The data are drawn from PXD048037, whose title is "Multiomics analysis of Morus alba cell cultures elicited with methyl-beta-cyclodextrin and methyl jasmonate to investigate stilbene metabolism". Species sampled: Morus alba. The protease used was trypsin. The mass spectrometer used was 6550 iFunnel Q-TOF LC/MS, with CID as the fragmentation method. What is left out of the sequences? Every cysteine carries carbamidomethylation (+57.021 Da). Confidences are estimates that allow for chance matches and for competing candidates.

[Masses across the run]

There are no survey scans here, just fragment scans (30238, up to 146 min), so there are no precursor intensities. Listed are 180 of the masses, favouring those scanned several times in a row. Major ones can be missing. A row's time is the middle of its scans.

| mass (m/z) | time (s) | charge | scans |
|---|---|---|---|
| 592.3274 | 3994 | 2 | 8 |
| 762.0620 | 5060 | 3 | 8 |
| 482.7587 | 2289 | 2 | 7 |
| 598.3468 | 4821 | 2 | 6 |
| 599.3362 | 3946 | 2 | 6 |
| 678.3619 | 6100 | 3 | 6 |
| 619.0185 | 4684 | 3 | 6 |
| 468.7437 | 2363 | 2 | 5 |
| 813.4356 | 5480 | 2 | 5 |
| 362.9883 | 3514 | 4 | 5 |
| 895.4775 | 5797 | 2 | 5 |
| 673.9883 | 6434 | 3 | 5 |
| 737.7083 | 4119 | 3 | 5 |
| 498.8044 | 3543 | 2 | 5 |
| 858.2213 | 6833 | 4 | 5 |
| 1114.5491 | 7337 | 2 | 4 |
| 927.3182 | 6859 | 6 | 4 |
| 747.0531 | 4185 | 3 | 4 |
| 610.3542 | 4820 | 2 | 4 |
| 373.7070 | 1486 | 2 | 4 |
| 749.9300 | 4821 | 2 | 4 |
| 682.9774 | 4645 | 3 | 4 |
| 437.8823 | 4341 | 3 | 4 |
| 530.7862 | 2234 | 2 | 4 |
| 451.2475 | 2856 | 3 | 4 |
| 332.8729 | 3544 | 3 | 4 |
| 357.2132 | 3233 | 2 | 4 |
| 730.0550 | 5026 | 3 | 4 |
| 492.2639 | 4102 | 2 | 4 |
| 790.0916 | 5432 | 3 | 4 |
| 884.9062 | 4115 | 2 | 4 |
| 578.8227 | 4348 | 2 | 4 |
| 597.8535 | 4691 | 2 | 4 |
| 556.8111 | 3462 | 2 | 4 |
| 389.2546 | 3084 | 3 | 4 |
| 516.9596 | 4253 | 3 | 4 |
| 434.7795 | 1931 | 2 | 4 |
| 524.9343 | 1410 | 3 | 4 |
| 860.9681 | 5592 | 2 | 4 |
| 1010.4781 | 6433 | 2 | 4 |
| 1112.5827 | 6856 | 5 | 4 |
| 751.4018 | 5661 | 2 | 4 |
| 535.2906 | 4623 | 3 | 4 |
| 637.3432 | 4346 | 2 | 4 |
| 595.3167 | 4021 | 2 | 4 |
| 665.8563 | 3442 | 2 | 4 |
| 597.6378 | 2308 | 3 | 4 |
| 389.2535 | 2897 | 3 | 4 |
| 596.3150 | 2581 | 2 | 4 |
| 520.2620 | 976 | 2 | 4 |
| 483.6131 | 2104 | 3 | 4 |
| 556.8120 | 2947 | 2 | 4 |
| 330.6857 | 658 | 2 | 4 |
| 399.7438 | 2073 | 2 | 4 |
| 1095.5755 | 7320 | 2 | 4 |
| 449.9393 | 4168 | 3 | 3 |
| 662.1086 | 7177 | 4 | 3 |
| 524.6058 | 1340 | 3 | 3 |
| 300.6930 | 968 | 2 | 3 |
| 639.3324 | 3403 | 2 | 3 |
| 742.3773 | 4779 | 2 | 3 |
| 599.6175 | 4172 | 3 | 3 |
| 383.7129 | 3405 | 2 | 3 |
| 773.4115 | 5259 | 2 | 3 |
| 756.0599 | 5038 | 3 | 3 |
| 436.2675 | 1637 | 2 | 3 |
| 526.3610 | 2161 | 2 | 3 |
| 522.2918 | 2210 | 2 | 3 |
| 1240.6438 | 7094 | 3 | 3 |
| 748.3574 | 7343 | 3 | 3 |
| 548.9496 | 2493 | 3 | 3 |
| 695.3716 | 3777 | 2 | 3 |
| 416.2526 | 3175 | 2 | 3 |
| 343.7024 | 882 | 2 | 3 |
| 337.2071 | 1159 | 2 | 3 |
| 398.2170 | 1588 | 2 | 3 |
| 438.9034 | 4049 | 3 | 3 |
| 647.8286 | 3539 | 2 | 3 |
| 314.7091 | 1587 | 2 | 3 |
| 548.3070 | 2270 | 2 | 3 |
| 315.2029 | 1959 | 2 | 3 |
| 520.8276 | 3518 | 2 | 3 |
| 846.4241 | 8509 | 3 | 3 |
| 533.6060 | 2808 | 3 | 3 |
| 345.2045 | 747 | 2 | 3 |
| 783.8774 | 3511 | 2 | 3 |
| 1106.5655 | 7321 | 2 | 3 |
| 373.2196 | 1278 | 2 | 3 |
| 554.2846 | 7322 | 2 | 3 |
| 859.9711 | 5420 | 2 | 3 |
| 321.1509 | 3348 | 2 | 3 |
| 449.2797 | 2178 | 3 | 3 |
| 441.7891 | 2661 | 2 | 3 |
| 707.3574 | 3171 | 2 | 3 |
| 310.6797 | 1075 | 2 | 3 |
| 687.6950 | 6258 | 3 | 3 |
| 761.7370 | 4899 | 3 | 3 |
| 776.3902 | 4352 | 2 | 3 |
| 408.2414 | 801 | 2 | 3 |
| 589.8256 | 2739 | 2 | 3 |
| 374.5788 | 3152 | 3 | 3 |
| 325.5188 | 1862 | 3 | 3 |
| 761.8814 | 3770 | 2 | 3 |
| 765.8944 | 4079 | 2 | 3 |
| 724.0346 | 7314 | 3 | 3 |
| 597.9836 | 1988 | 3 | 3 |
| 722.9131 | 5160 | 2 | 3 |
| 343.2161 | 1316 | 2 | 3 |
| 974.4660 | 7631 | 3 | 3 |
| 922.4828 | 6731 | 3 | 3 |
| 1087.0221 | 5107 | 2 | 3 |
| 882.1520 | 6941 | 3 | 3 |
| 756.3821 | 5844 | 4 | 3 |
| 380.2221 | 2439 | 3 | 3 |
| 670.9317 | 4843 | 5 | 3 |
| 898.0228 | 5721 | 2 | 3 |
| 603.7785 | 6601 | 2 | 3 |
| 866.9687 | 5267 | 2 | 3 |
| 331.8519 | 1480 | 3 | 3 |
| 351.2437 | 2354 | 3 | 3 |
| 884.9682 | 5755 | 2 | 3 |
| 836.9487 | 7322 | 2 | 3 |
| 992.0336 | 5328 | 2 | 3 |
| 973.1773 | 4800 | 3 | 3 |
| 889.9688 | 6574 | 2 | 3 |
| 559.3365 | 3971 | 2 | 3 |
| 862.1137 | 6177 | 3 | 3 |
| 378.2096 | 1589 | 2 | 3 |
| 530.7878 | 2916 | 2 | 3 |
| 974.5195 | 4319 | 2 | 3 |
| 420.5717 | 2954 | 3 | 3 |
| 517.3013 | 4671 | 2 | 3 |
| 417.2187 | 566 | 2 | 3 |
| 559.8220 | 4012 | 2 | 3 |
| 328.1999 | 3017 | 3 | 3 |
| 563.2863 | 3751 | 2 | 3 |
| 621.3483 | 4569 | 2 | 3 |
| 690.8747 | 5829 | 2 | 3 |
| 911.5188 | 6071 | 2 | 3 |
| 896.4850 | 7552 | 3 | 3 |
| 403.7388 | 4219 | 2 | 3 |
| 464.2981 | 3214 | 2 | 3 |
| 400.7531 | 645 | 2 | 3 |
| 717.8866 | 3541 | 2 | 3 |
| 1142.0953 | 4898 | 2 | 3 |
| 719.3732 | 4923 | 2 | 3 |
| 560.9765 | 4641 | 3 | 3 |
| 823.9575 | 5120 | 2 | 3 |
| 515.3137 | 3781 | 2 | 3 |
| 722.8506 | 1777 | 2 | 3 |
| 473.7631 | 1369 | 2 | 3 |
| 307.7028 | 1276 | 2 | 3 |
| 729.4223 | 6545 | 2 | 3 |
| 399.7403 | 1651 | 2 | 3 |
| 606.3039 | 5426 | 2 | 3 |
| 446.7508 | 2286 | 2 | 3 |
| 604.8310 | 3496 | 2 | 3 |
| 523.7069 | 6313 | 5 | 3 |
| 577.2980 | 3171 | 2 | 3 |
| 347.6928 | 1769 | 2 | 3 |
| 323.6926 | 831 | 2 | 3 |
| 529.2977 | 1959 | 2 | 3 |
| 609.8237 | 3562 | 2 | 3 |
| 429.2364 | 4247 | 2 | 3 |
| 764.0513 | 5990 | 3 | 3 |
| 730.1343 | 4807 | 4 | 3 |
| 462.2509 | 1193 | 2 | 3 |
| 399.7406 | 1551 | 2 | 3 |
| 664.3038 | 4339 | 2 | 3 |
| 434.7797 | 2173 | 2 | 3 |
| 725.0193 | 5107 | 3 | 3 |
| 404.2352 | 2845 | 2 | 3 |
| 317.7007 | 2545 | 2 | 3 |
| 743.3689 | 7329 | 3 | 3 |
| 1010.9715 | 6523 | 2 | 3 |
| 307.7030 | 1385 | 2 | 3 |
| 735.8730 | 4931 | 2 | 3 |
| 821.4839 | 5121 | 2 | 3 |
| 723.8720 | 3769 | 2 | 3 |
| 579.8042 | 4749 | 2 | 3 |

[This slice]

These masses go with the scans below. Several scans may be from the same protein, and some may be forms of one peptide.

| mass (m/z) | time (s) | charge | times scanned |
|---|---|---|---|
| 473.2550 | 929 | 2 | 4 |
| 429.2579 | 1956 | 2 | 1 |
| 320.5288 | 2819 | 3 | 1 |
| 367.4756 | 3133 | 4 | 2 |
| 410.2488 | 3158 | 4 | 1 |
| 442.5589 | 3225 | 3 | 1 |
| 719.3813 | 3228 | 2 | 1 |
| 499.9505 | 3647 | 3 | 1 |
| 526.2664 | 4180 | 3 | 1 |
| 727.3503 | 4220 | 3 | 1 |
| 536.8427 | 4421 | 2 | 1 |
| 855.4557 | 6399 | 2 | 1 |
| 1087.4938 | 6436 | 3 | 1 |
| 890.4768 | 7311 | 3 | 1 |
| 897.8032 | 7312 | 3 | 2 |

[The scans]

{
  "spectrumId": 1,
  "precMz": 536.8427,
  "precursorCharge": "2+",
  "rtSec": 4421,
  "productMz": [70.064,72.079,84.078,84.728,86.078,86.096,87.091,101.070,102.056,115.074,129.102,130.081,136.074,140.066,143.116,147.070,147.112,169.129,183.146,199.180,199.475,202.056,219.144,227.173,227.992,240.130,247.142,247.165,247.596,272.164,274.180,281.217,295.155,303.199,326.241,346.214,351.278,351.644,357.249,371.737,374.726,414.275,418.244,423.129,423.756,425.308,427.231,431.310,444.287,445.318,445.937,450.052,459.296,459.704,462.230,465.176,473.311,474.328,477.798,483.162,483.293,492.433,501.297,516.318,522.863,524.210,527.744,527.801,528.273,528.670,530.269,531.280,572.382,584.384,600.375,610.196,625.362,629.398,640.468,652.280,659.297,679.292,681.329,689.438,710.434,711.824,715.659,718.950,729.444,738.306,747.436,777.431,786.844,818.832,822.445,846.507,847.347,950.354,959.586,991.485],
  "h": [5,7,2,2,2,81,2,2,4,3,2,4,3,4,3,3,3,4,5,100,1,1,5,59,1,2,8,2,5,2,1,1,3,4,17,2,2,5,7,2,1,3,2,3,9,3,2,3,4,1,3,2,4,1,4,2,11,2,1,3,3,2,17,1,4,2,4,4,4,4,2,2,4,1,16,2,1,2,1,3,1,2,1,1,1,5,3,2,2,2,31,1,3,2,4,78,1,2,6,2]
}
Possible peptides:
1. IIVFVGSPIK (confidence 99%)
Source protein: 26S proteasome non-ATPase regulatory subunit 4 homolog (L484_026664, W9T0R3, Morus notabilis)
Fragment annotation: 70.064 (Imm-P), 72.079 (Imm-V), 86.096 (Imm-L/I), 129.102 (y1-H2O), 147.112 (y1), 199.180 (a2), 227.173 (b2), 247.142 (int(VF)), 326.241 (b3), 346.214 (int(VFV)), 357.249 (y3), 423.756 (y8^2), 444.287 (y4), 445.318 (a4), 459.296 (int(IVFV)), 473.311 (b4), 483.293 (y5-H2O), 501.297 (y5), 572.382 (b5), 600.375 (y6), 629.398 (b6), 747.436 (y7), 846.507 (y8), 959.586 (y9)

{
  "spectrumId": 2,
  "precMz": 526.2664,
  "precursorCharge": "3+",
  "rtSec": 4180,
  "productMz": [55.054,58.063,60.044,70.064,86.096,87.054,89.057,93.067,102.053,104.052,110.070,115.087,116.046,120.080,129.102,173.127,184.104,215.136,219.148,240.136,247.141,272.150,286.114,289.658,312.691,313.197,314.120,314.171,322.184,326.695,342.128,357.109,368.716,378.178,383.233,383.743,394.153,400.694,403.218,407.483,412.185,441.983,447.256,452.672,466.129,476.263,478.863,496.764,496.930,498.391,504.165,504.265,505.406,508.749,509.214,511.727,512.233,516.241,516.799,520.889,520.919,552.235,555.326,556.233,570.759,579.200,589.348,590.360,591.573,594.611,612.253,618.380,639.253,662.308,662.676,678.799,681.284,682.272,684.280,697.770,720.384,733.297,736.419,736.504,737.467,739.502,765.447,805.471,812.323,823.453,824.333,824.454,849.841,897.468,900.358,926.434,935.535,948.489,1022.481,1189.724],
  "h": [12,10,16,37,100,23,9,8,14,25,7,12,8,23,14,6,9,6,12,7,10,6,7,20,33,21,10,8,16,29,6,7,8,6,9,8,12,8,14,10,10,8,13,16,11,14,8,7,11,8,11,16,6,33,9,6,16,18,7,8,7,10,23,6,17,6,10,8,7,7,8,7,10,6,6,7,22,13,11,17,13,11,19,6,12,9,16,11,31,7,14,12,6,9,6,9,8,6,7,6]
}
Possible peptides:
1. LRDGLPLMEDDFR (confidence 99%)
Source protein: UDP-glucuronate decarboxylase (L484_026338, W9R8F1, Morus notabilis)
Fragment annotation: 70.064 (Imm-P), 86.096 (Imm-L/I), 102.053 (Imm-E), 104.052 (Imm-M), 120.080 (Imm-F), 322.184 (y2), 326.695 (b6^2), 383.233 (b7^2), 504.265 (b9-H2O^2), 511.727 (y8^2), 552.235 (y4), 555.326 (b5), 681.284 (y5), 737.467 (a7), 765.447 (b7), 812.323 (y6), 1022.481 (y8)

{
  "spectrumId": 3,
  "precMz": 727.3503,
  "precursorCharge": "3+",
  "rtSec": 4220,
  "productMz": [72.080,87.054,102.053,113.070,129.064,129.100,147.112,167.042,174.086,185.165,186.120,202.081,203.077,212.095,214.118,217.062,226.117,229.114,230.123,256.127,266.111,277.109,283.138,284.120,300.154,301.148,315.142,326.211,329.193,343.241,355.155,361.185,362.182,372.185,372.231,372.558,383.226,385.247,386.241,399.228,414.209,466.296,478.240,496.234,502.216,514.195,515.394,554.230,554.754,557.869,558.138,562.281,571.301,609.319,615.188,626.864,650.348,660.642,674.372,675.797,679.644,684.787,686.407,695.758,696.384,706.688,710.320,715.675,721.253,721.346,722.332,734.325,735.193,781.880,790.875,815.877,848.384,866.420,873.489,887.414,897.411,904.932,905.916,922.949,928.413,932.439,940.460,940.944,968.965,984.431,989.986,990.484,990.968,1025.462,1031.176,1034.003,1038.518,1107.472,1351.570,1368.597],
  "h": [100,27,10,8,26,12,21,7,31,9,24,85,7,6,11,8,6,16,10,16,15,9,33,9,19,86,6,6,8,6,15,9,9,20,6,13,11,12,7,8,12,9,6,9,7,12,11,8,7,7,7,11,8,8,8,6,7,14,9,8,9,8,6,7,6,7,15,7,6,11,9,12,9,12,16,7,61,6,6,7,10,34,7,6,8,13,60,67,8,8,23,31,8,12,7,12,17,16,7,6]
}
Possible peptides:
1. NSVALDIVNFGEEDDGKTEK (confidence 90%)
Source protein: 26S proteasome non-ATPase regulatory subunit 4 homolog (L484_026664, W9T0R3, Morus notabilis)
Fragment annotation: 72.080 (Imm-V), 87.054 (a1), 102.053 (Imm-E), 129.100 (y1-H2O), 147.112 (y1), 174.086 (a2), 202.081 (b2), 214.118 (int(VN)), 283.138 (b3-H2O), 284.120 (b3-NH3), 300.154 (int(ALD)), 301.148 (b3), 355.155 (b4-NH3), 361.185 (int(VNF)), 372.185 (b4), 554.230 (y10^2), 675.797 (y12-H2O^2), 684.787 (y12^2), 721.346 (precursor-H2O^3), 734.325 (y13^2), 781.880 (y14-H2O^2), 790.875 (y14^2), 848.384 (y15^2), 904.932 (y16^2), 940.460 (y17^2), 989.986 (y18^2), 990.484 (y18^2 13C), 1107.472 (y10), 1351.570 (y12-NH3), 1368.597 (y12)

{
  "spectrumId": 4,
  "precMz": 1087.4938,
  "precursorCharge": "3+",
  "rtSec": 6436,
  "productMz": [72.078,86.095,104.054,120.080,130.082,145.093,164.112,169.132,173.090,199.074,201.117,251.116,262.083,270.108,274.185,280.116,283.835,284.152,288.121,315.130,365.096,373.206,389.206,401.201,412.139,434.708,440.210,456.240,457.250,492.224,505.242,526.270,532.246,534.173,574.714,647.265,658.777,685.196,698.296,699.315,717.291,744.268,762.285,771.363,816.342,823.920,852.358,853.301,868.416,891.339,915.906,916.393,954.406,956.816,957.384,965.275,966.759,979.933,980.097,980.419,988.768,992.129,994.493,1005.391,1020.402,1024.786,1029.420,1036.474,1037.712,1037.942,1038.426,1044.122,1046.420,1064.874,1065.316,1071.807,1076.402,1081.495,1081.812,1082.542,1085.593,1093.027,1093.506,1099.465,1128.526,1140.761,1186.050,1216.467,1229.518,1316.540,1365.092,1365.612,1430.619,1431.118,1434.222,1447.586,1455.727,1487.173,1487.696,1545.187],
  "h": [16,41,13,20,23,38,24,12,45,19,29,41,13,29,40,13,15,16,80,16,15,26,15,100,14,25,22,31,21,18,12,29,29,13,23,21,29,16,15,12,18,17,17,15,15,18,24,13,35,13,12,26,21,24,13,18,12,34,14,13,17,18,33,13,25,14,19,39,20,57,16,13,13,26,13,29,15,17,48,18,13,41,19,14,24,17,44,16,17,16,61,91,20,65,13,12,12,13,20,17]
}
Possible peptides:
1. ATDLMDDENALLQQALAMSMDDPASSHDVR (confidence 99%)
Source protein: 26S proteasome non-ATPase regulatory subunit 4 homolog (L484_026664, W9T0R3, Morus notabilis)
Fragment annotation: 72.078 (Imm-V), 86.095 (Imm-L/I), 104.054 (Imm-M), 145.093 (a2), 173.090 (b2), 270.108 (b3-H2O), 274.185 (y2), 288.121 (b3), 315.130 (int(ENA)), 373.206 (a4), 389.206 (y3), 401.201 (b4), 434.708 (y8^2), 492.224 (y9^2), 526.270 (y4), 532.246 (b5), 647.265 (b6), 658.777 (y12^2), 744.268 (b7-H2O), 762.285 (b7), 771.363 (y7), 816.342 (y15^2), 868.416 (y8), 891.339 (b8), 915.906 (y17^2), 979.933 (y18^2), 1005.391 (b9), 1036.474 (y19^2), 1076.402 (b10), 1081.495 (precursor-H2O^3), 1081.812 (precursor-NH3^3), 1093.027 (y20^2), 1128.526 (y21^2), 1229.518 (y11), 1316.540 (y12), 1365.092 (y25^2), 1430.619 (b13), 1447.586 (y13), 1487.173 (y27^2)

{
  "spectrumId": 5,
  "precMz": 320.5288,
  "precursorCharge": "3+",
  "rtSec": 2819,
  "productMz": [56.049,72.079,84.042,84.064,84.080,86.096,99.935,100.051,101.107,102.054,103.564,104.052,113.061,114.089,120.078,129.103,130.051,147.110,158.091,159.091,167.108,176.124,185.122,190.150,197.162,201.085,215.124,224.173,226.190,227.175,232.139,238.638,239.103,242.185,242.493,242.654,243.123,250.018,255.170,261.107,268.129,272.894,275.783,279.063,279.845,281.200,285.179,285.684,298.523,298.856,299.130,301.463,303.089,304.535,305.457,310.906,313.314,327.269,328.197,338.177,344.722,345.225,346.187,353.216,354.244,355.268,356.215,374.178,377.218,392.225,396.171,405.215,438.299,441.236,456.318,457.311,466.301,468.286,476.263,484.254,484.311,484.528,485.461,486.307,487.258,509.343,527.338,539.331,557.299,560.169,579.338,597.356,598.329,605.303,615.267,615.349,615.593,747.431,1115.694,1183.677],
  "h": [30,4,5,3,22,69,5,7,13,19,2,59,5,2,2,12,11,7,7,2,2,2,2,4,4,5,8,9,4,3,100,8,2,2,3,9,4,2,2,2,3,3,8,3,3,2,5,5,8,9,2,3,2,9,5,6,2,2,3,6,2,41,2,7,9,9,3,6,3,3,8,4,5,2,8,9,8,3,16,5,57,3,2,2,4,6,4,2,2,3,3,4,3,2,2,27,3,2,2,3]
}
Possible peptides:
1. KLLEMIGR (confidence 99%)
Source protein: 26S proteasome non-ATPase regulatory subunit 4 homolog (L484_026664, W9T0R3, Morus notabilis)
Fragment annotation: 84.080 (Imm-K-NH3), 86.096 (Imm-L/I), 101.107 (a1), 102.054 (Imm-E), 104.052 (Imm-M), 158.091 (y1-NH3), 224.173 (b2-H2O), 227.175 (int(LL)), 232.139 (y2), 238.638 (y4^2), 242.185 (b2), 328.197 (y3-NH3), 345.225 (y3), 355.268 (b3), 356.215 (int(LLE)), 456.318 (a4), 466.301 (b4-H2O), 476.263 (y4), 484.311 (b4), 487.258 (int(LLEM)), 598.329 (b5-NH3), 605.303 (y5), 615.349 (b5)

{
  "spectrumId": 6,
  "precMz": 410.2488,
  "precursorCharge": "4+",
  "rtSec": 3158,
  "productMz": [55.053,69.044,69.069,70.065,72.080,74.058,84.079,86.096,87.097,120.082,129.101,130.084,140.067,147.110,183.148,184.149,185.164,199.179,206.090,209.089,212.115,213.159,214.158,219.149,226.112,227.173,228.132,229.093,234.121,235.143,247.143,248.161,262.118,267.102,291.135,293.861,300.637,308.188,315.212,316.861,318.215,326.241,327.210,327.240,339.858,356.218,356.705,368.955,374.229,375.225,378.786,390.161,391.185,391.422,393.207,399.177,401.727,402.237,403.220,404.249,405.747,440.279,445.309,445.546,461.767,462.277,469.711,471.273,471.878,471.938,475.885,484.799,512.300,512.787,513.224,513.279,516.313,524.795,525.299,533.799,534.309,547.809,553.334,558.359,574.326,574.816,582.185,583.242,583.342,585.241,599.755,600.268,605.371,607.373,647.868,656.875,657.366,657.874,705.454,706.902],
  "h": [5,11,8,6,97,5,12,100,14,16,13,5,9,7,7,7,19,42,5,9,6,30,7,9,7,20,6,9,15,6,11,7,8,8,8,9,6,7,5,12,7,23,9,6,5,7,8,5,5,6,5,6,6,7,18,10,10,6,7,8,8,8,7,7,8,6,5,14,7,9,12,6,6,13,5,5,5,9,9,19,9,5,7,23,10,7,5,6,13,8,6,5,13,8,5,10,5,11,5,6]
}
Compared with scan 1, this peptide measures about 565.30 Da heavier. Shared peaks include scan 1's b2, b3 and y1.
Possible peptides:
1. IIVFVGSPIK(carb)HEKK (confidence 60%)
2. IIVFVGSPIKHEK(carb)K (confidence 25%)
Source protein: 26S proteasome non-ATPase regulatory subunit 4 homolog (L484_026664, W9T0R3, Morus notabilis)
Fragment annotation for the first candidate: 70.065 (Imm-P), 72.080 (Imm-V), 86.096 (Imm-L/I), 120.082 (Imm-F), 129.101 (y1-H2O), 130.084 (y1-NH3), 147.110 (y1), 185.164 (int(IV-CO)), 199.179 (a2), 213.159 (int(IV)), 219.149 (int(VF-CO)), 227.173 (b2), 247.143 (int(VF)), 308.188 (y7^3), 326.241 (b3), 356.705 (y5^2), 404.249 (y3), 405.747 (precursor-H2O^4), 461.767 (y7^2), 471.273 (y12^3), 524.795 (y9-H2O^2), 525.299 (y9-NH3^2), 533.799 (y9^2), 574.326 (y10-H2O^2), 574.816 (y10-NH3^2), 583.342 (y10^2), 647.868 (y11-H2O^2), 656.875 (y11^2)

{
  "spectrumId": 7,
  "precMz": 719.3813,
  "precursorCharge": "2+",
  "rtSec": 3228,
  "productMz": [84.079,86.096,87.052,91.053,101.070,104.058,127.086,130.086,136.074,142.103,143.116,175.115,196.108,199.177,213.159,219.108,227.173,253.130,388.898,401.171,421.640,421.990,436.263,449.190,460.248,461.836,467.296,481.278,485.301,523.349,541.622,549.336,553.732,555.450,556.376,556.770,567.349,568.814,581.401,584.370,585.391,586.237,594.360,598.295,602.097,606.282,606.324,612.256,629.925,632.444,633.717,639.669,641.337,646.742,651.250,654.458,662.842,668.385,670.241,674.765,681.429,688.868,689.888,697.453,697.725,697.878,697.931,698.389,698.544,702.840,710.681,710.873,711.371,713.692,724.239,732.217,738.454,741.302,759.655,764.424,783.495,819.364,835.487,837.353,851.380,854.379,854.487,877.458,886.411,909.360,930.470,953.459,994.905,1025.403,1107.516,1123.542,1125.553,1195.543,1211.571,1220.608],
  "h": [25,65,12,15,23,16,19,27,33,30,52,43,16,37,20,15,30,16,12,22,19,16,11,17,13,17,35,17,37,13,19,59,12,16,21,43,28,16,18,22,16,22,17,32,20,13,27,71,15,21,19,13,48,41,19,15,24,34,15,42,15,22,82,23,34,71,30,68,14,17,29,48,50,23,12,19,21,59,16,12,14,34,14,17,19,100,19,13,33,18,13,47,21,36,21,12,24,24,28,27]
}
Possible peptides:
1. ILSK(carb)VIEYCNR (confidence 90%)
Source protein: a variant or close relative of SKP1-like protein (L484_016022, W9QZI9, Morus notabilis)
Fragment annotation: 86.096 (Imm-L/I), 136.074 (Imm-Y), 175.115 (y1), 199.177 (a2), 227.173 (b2), 449.190 (y3), 467.296 (b4-H2O), 485.301 (b4), 556.376 (a5), 567.349 (b5-NH3), 584.370 (b5), 606.282 (y9^2), 612.256 (y4), 662.842 (y10^2), 697.453 (b6), 710.873 (precursor-NH3^2), 711.371 (precursor-NH3^2 13C), 741.302 (y5), 837.353 (y6-NH3), 854.379 (y6), 953.459 (y7), 1107.516 (y8-NH3), 1211.571 (y9)

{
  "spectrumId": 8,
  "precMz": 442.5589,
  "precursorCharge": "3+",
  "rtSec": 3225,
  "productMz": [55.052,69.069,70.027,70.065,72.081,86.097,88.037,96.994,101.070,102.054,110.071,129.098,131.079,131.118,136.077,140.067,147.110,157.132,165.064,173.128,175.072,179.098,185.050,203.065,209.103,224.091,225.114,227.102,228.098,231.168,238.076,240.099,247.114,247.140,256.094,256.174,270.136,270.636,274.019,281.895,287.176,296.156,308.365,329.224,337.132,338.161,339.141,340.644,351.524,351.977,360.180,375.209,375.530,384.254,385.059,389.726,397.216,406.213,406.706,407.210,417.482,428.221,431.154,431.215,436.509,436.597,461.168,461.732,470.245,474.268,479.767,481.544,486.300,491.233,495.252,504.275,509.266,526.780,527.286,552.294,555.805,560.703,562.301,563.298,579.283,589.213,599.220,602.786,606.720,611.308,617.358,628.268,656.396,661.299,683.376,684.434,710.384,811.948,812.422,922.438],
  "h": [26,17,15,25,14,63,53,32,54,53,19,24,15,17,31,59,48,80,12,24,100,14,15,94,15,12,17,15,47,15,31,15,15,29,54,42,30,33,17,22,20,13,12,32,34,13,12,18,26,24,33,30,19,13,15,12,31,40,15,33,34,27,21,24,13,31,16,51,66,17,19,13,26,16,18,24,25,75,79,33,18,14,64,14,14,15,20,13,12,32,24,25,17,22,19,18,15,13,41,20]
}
Possible peptides:
1. DSALQEAHLWR (confidence 60%)
Source protein: PH domain-containing protein (L484_013293, W9R3A2, Morus notabilis), if the peptide is right
Fragment annotation: 86.097 (Imm-L/I), 88.037 (Imm-D), 101.070 (Imm-Q), 102.054 (Imm-E), 110.071 (Imm-H), 175.072 (a2), 203.065 (b2), 256.094 (b3-H2O), 351.524 (y8^3), 406.213 (y6^2), 461.732 (y7-NH3^2), 470.245 (y7^2), 526.780 (y8^2), 527.286 (y8^2 13C), 562.301 (y9^2)

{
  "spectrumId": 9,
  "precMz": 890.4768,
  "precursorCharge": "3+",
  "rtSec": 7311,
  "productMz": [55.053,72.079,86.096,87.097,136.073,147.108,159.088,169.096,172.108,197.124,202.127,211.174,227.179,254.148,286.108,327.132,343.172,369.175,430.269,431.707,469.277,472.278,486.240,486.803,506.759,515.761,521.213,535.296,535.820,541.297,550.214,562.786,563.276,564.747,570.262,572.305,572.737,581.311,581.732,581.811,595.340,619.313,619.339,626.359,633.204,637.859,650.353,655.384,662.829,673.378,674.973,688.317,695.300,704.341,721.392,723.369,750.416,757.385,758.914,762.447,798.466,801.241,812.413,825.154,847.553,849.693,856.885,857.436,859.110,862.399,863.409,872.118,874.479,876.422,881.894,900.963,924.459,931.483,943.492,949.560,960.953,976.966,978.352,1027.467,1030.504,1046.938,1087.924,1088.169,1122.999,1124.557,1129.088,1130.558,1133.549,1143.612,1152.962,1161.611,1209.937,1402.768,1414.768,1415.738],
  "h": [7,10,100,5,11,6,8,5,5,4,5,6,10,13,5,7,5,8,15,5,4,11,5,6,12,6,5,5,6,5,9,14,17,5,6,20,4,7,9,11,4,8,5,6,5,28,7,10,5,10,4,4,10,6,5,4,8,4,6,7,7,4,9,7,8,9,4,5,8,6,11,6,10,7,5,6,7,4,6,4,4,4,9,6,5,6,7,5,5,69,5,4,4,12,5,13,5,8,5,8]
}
Possible peptides:
1. LLADQSFVSSILASLPGVDPNDPSVK (confidence 90%)
Source protein: 26S proteasome non-ATPase regulatory subunit 4 homolog (L484_026664, W9T0R3, Morus notabilis)
Fragment annotation: 72.079 (Imm-V), 86.096 (Imm-L/I), 227.179 (b2), 254.148 (int(PGV)), 327.132 (int(DPN)), 369.175 (int(PGVD)), 430.269 (y4), 541.297 (b5), 562.786 (y11^2), 619.313 (y12^2), 662.829 (y13^2), 757.385 (b7-H2O), 857.436 (b8-NH3), 874.479 (b8), 943.492 (b9-H2O), 1030.504 (b10-H2O), 1124.557 (y11), 1129.088 (y22^2), 1143.612 (b11-H2O), 1161.611 (b11), 1414.768 (b14-H2O), 1415.738 (b14-NH3)

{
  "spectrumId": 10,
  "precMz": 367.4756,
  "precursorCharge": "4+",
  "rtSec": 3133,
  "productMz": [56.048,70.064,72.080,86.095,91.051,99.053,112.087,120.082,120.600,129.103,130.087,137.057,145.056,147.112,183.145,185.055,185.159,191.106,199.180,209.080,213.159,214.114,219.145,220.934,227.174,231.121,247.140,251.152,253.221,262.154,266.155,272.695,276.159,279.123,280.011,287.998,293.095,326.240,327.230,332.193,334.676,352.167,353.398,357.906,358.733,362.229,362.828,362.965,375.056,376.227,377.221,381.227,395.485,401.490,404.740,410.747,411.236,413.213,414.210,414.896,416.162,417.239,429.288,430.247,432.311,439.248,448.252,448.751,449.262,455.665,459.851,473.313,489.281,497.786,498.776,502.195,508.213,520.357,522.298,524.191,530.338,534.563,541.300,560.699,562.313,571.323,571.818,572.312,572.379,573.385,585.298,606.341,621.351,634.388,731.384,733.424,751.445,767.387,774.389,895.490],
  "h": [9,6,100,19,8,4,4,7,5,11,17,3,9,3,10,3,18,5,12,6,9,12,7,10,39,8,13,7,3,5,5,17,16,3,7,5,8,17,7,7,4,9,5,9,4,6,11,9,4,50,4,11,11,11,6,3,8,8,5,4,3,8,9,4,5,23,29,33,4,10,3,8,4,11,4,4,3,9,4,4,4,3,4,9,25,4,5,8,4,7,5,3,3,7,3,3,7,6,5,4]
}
Against scan 1, this peptide measures about 394.20 Da heavier. The peaks in common include scan 1's b2, b3, b4, b5 and y1. Moved by the same mass: scan 1's y3 to 751.445 (y6 here), y5 to 895.490 (y8 here).
Possible peptides:
1. IIVFVGSPIKHEK (confidence 99%)
Source protein: 26S proteasome non-ATPase regulatory subunit 4 homolog (L484_026664, W9T0R3, Morus notabilis)
Fragment annotation: 70.064 (Imm-P), 72.080 (Imm-V), 86.095 (Imm-L/I), 120.082 (Imm-F), 129.103 (y1-H2O), 130.087 (y1-NH3), 147.112 (y1), 199.180 (a2), 213.159 (int(IV)), 227.174 (b2), 251.152 (y6^3), 262.154 (y4-H2O^2), 276.159 (y2), 326.240 (b3), 332.193 (y9^3), 362.965 (precursor-H2O^4), 376.227 (y6^2), 411.236 (y7-NH3^2), 413.213 (y3), 439.248 (y8-H2O^2), 448.252 (y8^2), 448.751 (y8^2 13C), 473.313 (b4), 489.281 (y9-NH3^2), 497.786 (y9^2), 541.300 (y4), 562.313 (y10-H2O^2), 571.323 (y10^2), 572.379 (b5), 733.424 (y6-H2O), 751.445 (y6), 895.490 (y8)

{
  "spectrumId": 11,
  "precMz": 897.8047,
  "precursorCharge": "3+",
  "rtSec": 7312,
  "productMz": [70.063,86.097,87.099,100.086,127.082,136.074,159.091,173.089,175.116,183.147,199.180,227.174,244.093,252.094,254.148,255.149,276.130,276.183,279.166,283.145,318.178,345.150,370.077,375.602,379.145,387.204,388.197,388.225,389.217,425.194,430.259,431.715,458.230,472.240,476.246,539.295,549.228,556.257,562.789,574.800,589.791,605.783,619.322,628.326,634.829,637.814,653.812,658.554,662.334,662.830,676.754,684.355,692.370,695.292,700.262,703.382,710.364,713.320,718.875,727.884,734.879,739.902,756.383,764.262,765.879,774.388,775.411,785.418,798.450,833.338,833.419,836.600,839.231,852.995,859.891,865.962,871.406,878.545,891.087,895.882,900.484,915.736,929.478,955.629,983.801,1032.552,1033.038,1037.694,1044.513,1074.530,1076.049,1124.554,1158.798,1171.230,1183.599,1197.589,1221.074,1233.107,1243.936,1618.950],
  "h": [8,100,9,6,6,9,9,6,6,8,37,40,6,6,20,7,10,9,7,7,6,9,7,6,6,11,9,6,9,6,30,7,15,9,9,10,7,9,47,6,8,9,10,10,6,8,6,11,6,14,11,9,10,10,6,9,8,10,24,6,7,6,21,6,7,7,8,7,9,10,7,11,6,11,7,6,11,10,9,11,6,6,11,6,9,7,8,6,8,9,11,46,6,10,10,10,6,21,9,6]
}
Possible peptides: not identified

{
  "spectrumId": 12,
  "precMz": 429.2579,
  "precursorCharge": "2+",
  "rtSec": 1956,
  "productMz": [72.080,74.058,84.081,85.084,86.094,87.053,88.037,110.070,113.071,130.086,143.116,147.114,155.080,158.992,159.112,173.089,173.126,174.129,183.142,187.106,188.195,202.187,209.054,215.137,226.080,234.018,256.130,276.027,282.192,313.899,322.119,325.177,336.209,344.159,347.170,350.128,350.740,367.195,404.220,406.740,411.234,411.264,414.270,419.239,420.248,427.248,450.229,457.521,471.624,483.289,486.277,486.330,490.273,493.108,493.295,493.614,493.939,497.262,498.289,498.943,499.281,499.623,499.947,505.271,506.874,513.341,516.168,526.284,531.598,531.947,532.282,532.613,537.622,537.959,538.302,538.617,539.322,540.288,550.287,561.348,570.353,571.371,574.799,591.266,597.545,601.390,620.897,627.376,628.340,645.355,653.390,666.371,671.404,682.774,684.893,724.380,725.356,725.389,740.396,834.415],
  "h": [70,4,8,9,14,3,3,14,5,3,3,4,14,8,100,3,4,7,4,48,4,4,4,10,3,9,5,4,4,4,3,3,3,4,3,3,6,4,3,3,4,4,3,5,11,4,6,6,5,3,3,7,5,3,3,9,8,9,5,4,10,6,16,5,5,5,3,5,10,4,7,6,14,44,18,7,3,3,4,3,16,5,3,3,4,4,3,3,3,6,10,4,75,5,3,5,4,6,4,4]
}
Possible peptides:
1. SVTGVLGPK (confidence 95%)
Source protein: Histone (L484_023985, W9R0R0, Morus notabilis)
Fragment annotation: 72.080 (Imm-V), 84.081 (Imm-K-NH3), 86.094 (Imm-L/I), 130.086 (y1-NH3), 147.114 (y1), 155.080 (int(GP)), 159.112 (a2), 187.106 (b2), 336.209 (y7^2), 414.270 (y4), 420.248 (precursor-H2O^2), 513.341 (y5), 539.322 (b6-H2O), 570.353 (y6), 653.390 (y7-H2O), 671.404 (y7)

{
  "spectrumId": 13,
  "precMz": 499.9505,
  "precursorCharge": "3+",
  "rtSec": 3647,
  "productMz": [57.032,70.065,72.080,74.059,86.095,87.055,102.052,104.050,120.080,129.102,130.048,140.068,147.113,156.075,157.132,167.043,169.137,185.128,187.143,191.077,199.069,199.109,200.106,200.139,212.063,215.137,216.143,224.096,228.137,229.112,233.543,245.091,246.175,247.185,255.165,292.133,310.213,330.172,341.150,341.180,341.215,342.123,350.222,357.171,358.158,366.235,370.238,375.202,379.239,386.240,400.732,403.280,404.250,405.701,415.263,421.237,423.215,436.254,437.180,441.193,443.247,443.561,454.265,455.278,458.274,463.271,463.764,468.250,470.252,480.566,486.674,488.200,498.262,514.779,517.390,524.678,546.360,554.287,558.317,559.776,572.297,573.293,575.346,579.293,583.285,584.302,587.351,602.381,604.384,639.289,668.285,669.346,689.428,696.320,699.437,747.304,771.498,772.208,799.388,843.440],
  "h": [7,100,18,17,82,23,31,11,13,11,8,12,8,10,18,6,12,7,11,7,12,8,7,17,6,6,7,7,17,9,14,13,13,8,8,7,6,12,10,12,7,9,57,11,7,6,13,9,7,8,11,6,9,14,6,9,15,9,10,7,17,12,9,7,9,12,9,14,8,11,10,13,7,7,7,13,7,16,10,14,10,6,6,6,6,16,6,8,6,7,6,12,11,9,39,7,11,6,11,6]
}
Possible peptides:
1. NILENPELK(carb)SAVK (confidence 50%)
2. LTLDEPEPGVTVVK as its M+1 isotope (confidence 10%)
Source protein: Monothiol glutaredoxin-S15 (L484_005131, W9QF66, Morus notabilis), if the peptide is right
Fragment annotation for the first candidate: 70.065 (Imm-P), 72.080 (Imm-V), 74.059 (y1^2), 86.095 (Imm-L/I), 87.055 (a1), 129.102 (y1-H2O), 147.113 (y1), 200.139 (a2), 228.137 (b2), 246.175 (y2), 341.215 (b3), 386.240 (y4-H2O), 400.732 (y7-NH3^2), 404.250 (y4), 470.252 (b4), 514.779 (y9^2), 558.317 (y5-NH3), 575.346 (y5), 584.302 (b5)

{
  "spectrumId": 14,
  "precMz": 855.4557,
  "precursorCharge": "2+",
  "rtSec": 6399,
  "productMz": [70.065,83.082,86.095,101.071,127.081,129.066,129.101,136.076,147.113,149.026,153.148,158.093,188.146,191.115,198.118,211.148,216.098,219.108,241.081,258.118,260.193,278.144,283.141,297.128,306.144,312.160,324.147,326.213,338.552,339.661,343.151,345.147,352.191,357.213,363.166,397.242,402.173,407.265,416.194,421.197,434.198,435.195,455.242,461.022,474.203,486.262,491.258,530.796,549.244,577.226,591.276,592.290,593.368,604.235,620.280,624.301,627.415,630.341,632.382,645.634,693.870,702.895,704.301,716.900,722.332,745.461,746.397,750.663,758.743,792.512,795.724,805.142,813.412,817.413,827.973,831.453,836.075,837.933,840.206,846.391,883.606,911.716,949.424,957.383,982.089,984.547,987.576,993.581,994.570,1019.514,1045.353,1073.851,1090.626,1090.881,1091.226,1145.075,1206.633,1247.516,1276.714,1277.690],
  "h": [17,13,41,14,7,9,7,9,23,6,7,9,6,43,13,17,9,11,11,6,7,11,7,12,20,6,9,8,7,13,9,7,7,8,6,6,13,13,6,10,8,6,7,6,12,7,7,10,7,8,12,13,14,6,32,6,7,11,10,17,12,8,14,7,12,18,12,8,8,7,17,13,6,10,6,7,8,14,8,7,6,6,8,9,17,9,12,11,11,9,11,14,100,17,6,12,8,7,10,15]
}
Possible peptides:
1. AFSQWPTFPQIFIK (confidence 99%)
Source protein: Monothiol glutaredoxin-S15 (L484_005131, W9QF66, Morus notabilis)
Fragment annotation: 70.065 (Imm-P), 86.095 (Imm-L/I), 101.071 (Imm-Q), 129.101 (y1-H2O), 147.113 (y1), 191.115 (a2), 260.193 (y2), 306.144 (b3), 363.166 (int(FSQ)), 407.265 (y3), 416.194 (b4-H2O), 434.198 (b4), 549.244 (int(FSQW)), 592.290 (a5), 620.280 (b5), 630.341 (y10-NH3^2), 693.870 (y11-H2O^2), 702.895 (y11^2), 745.461 (y6), 746.397 (y12^2), 993.581 (y8), 1090.626 (y9), 1276.714 (y10)

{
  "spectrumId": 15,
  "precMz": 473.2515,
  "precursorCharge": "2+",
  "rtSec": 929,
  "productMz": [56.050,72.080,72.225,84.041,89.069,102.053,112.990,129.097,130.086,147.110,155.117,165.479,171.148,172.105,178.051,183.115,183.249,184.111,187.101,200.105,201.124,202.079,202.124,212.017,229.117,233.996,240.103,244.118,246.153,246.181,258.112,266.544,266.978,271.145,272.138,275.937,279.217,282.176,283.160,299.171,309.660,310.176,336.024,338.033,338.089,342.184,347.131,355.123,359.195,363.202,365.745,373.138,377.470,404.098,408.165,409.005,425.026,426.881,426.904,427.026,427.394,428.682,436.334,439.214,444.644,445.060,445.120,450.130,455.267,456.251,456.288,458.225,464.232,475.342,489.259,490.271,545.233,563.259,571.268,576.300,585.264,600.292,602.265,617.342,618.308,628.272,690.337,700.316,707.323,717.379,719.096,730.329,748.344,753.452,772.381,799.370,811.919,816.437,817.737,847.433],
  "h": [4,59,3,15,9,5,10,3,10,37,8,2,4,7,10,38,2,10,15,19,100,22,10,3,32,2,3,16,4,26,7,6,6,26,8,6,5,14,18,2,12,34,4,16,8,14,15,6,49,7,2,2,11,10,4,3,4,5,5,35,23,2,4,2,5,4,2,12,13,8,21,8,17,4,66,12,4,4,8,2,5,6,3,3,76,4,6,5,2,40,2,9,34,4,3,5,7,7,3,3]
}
Possible peptides:
1. EVVEQDVK (confidence 98%)
Source protein: Monothiol glutaredoxin-S15 (L484_005131, W9QF66, Morus notabilis)
Fragment annotation: 72.080 (Imm-V), 102.053 (a1), 130.086 (y1-NH3), 147.110 (y1), 201.124 (a2), 229.117 (b2), 246.181 (y2), 309.660 (y5^2), 310.176 (b3-H2O), 359.195 (y6^2), 439.214 (b4-H2O), 489.259 (y4), 600.292 (y5-H2O), 618.308 (y5), 700.316 (b6), 717.379 (y6), 799.370 (b7), 816.437 (y7)

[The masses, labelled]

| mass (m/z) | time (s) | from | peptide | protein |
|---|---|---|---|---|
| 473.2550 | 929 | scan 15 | EVVEQDVK | Monothiol glutaredoxin-S15 (W9QF66) |
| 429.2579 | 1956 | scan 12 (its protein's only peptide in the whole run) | SVTGVLGPK | Histone (W9R0R0) (rests on one peptide) |
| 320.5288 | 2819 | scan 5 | KLLEMIGR | 26S proteasome non-ATPase regulatory subunit 4 homolog (W9T0R3) |
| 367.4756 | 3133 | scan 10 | IIVFVGSPIKHEK | 26S proteasome non-ATPase regulatory subunit 4 homolog (W9T0R3) |
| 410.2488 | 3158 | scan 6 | IIVFVGSPIK(carb)HEKK (site uncertain) | 26S proteasome non-ATPase regulatory subunit 4 homolog (W9T0R3) |
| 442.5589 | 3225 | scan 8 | DSALQEAHLWR (uncertain) | PH domain-containing protein (W9R3A2), if the peptide is right |
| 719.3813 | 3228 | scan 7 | ILSK(carb)VIEYCNR | a variant or close relative of SKP1-like protein (W9QZI9) |
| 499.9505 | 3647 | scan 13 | NILENPELK(carb)SAVK (only a guess) | Monothiol glutaredoxin-S15 (W9QF66), if the peptide is right |
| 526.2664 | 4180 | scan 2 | LRDGLPLMEDDFR | UDP-glucuronate decarboxylase (W9R8F1) |
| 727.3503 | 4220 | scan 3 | NSVALDIVNFGEEDDGKTEK | 26S proteasome non-ATPase regulatory subunit 4 homolog (W9T0R3) |
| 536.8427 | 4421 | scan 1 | IIVFVGSPIK | 26S proteasome non-ATPase regulatory subunit 4 homolog (W9T0R3) |
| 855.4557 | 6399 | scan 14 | AFSQWPTFPQIFIK | Monothiol glutaredoxin-S15 (W9QF66) |
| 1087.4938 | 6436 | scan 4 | ATDLMDDENALLQQALAMSMDDPASSHDVR | 26S proteasome non-ATPase regulatory subunit 4 homolog (W9T0R3) |
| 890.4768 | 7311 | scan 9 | LLADQSFVSSILASLPGVDPNDPSVK | 26S proteasome non-ATPase regulatory subunit 4 homolog (W9T0R3) |
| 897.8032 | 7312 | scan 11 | not assigned | - |

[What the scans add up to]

- Scans 1, 3, 4, 5, 6, 9 and 10: 7 peptides of 26S proteasome non-ATPase regulatory subunit 4 homolog (L484_026664, W9T0R3, Morus notabilis). These scans cover residues 110-130, 135-154, 286-315 and 353-378 of its 405 residues.
- Scans 14 and 15: 2 peptides of Monothiol glutaredoxin-S15 (L484_005131, W9QF66, Morus notabilis). These scans cover residues 64-71 and 122-135 of its 201 residues. Scan 13 may belong here too.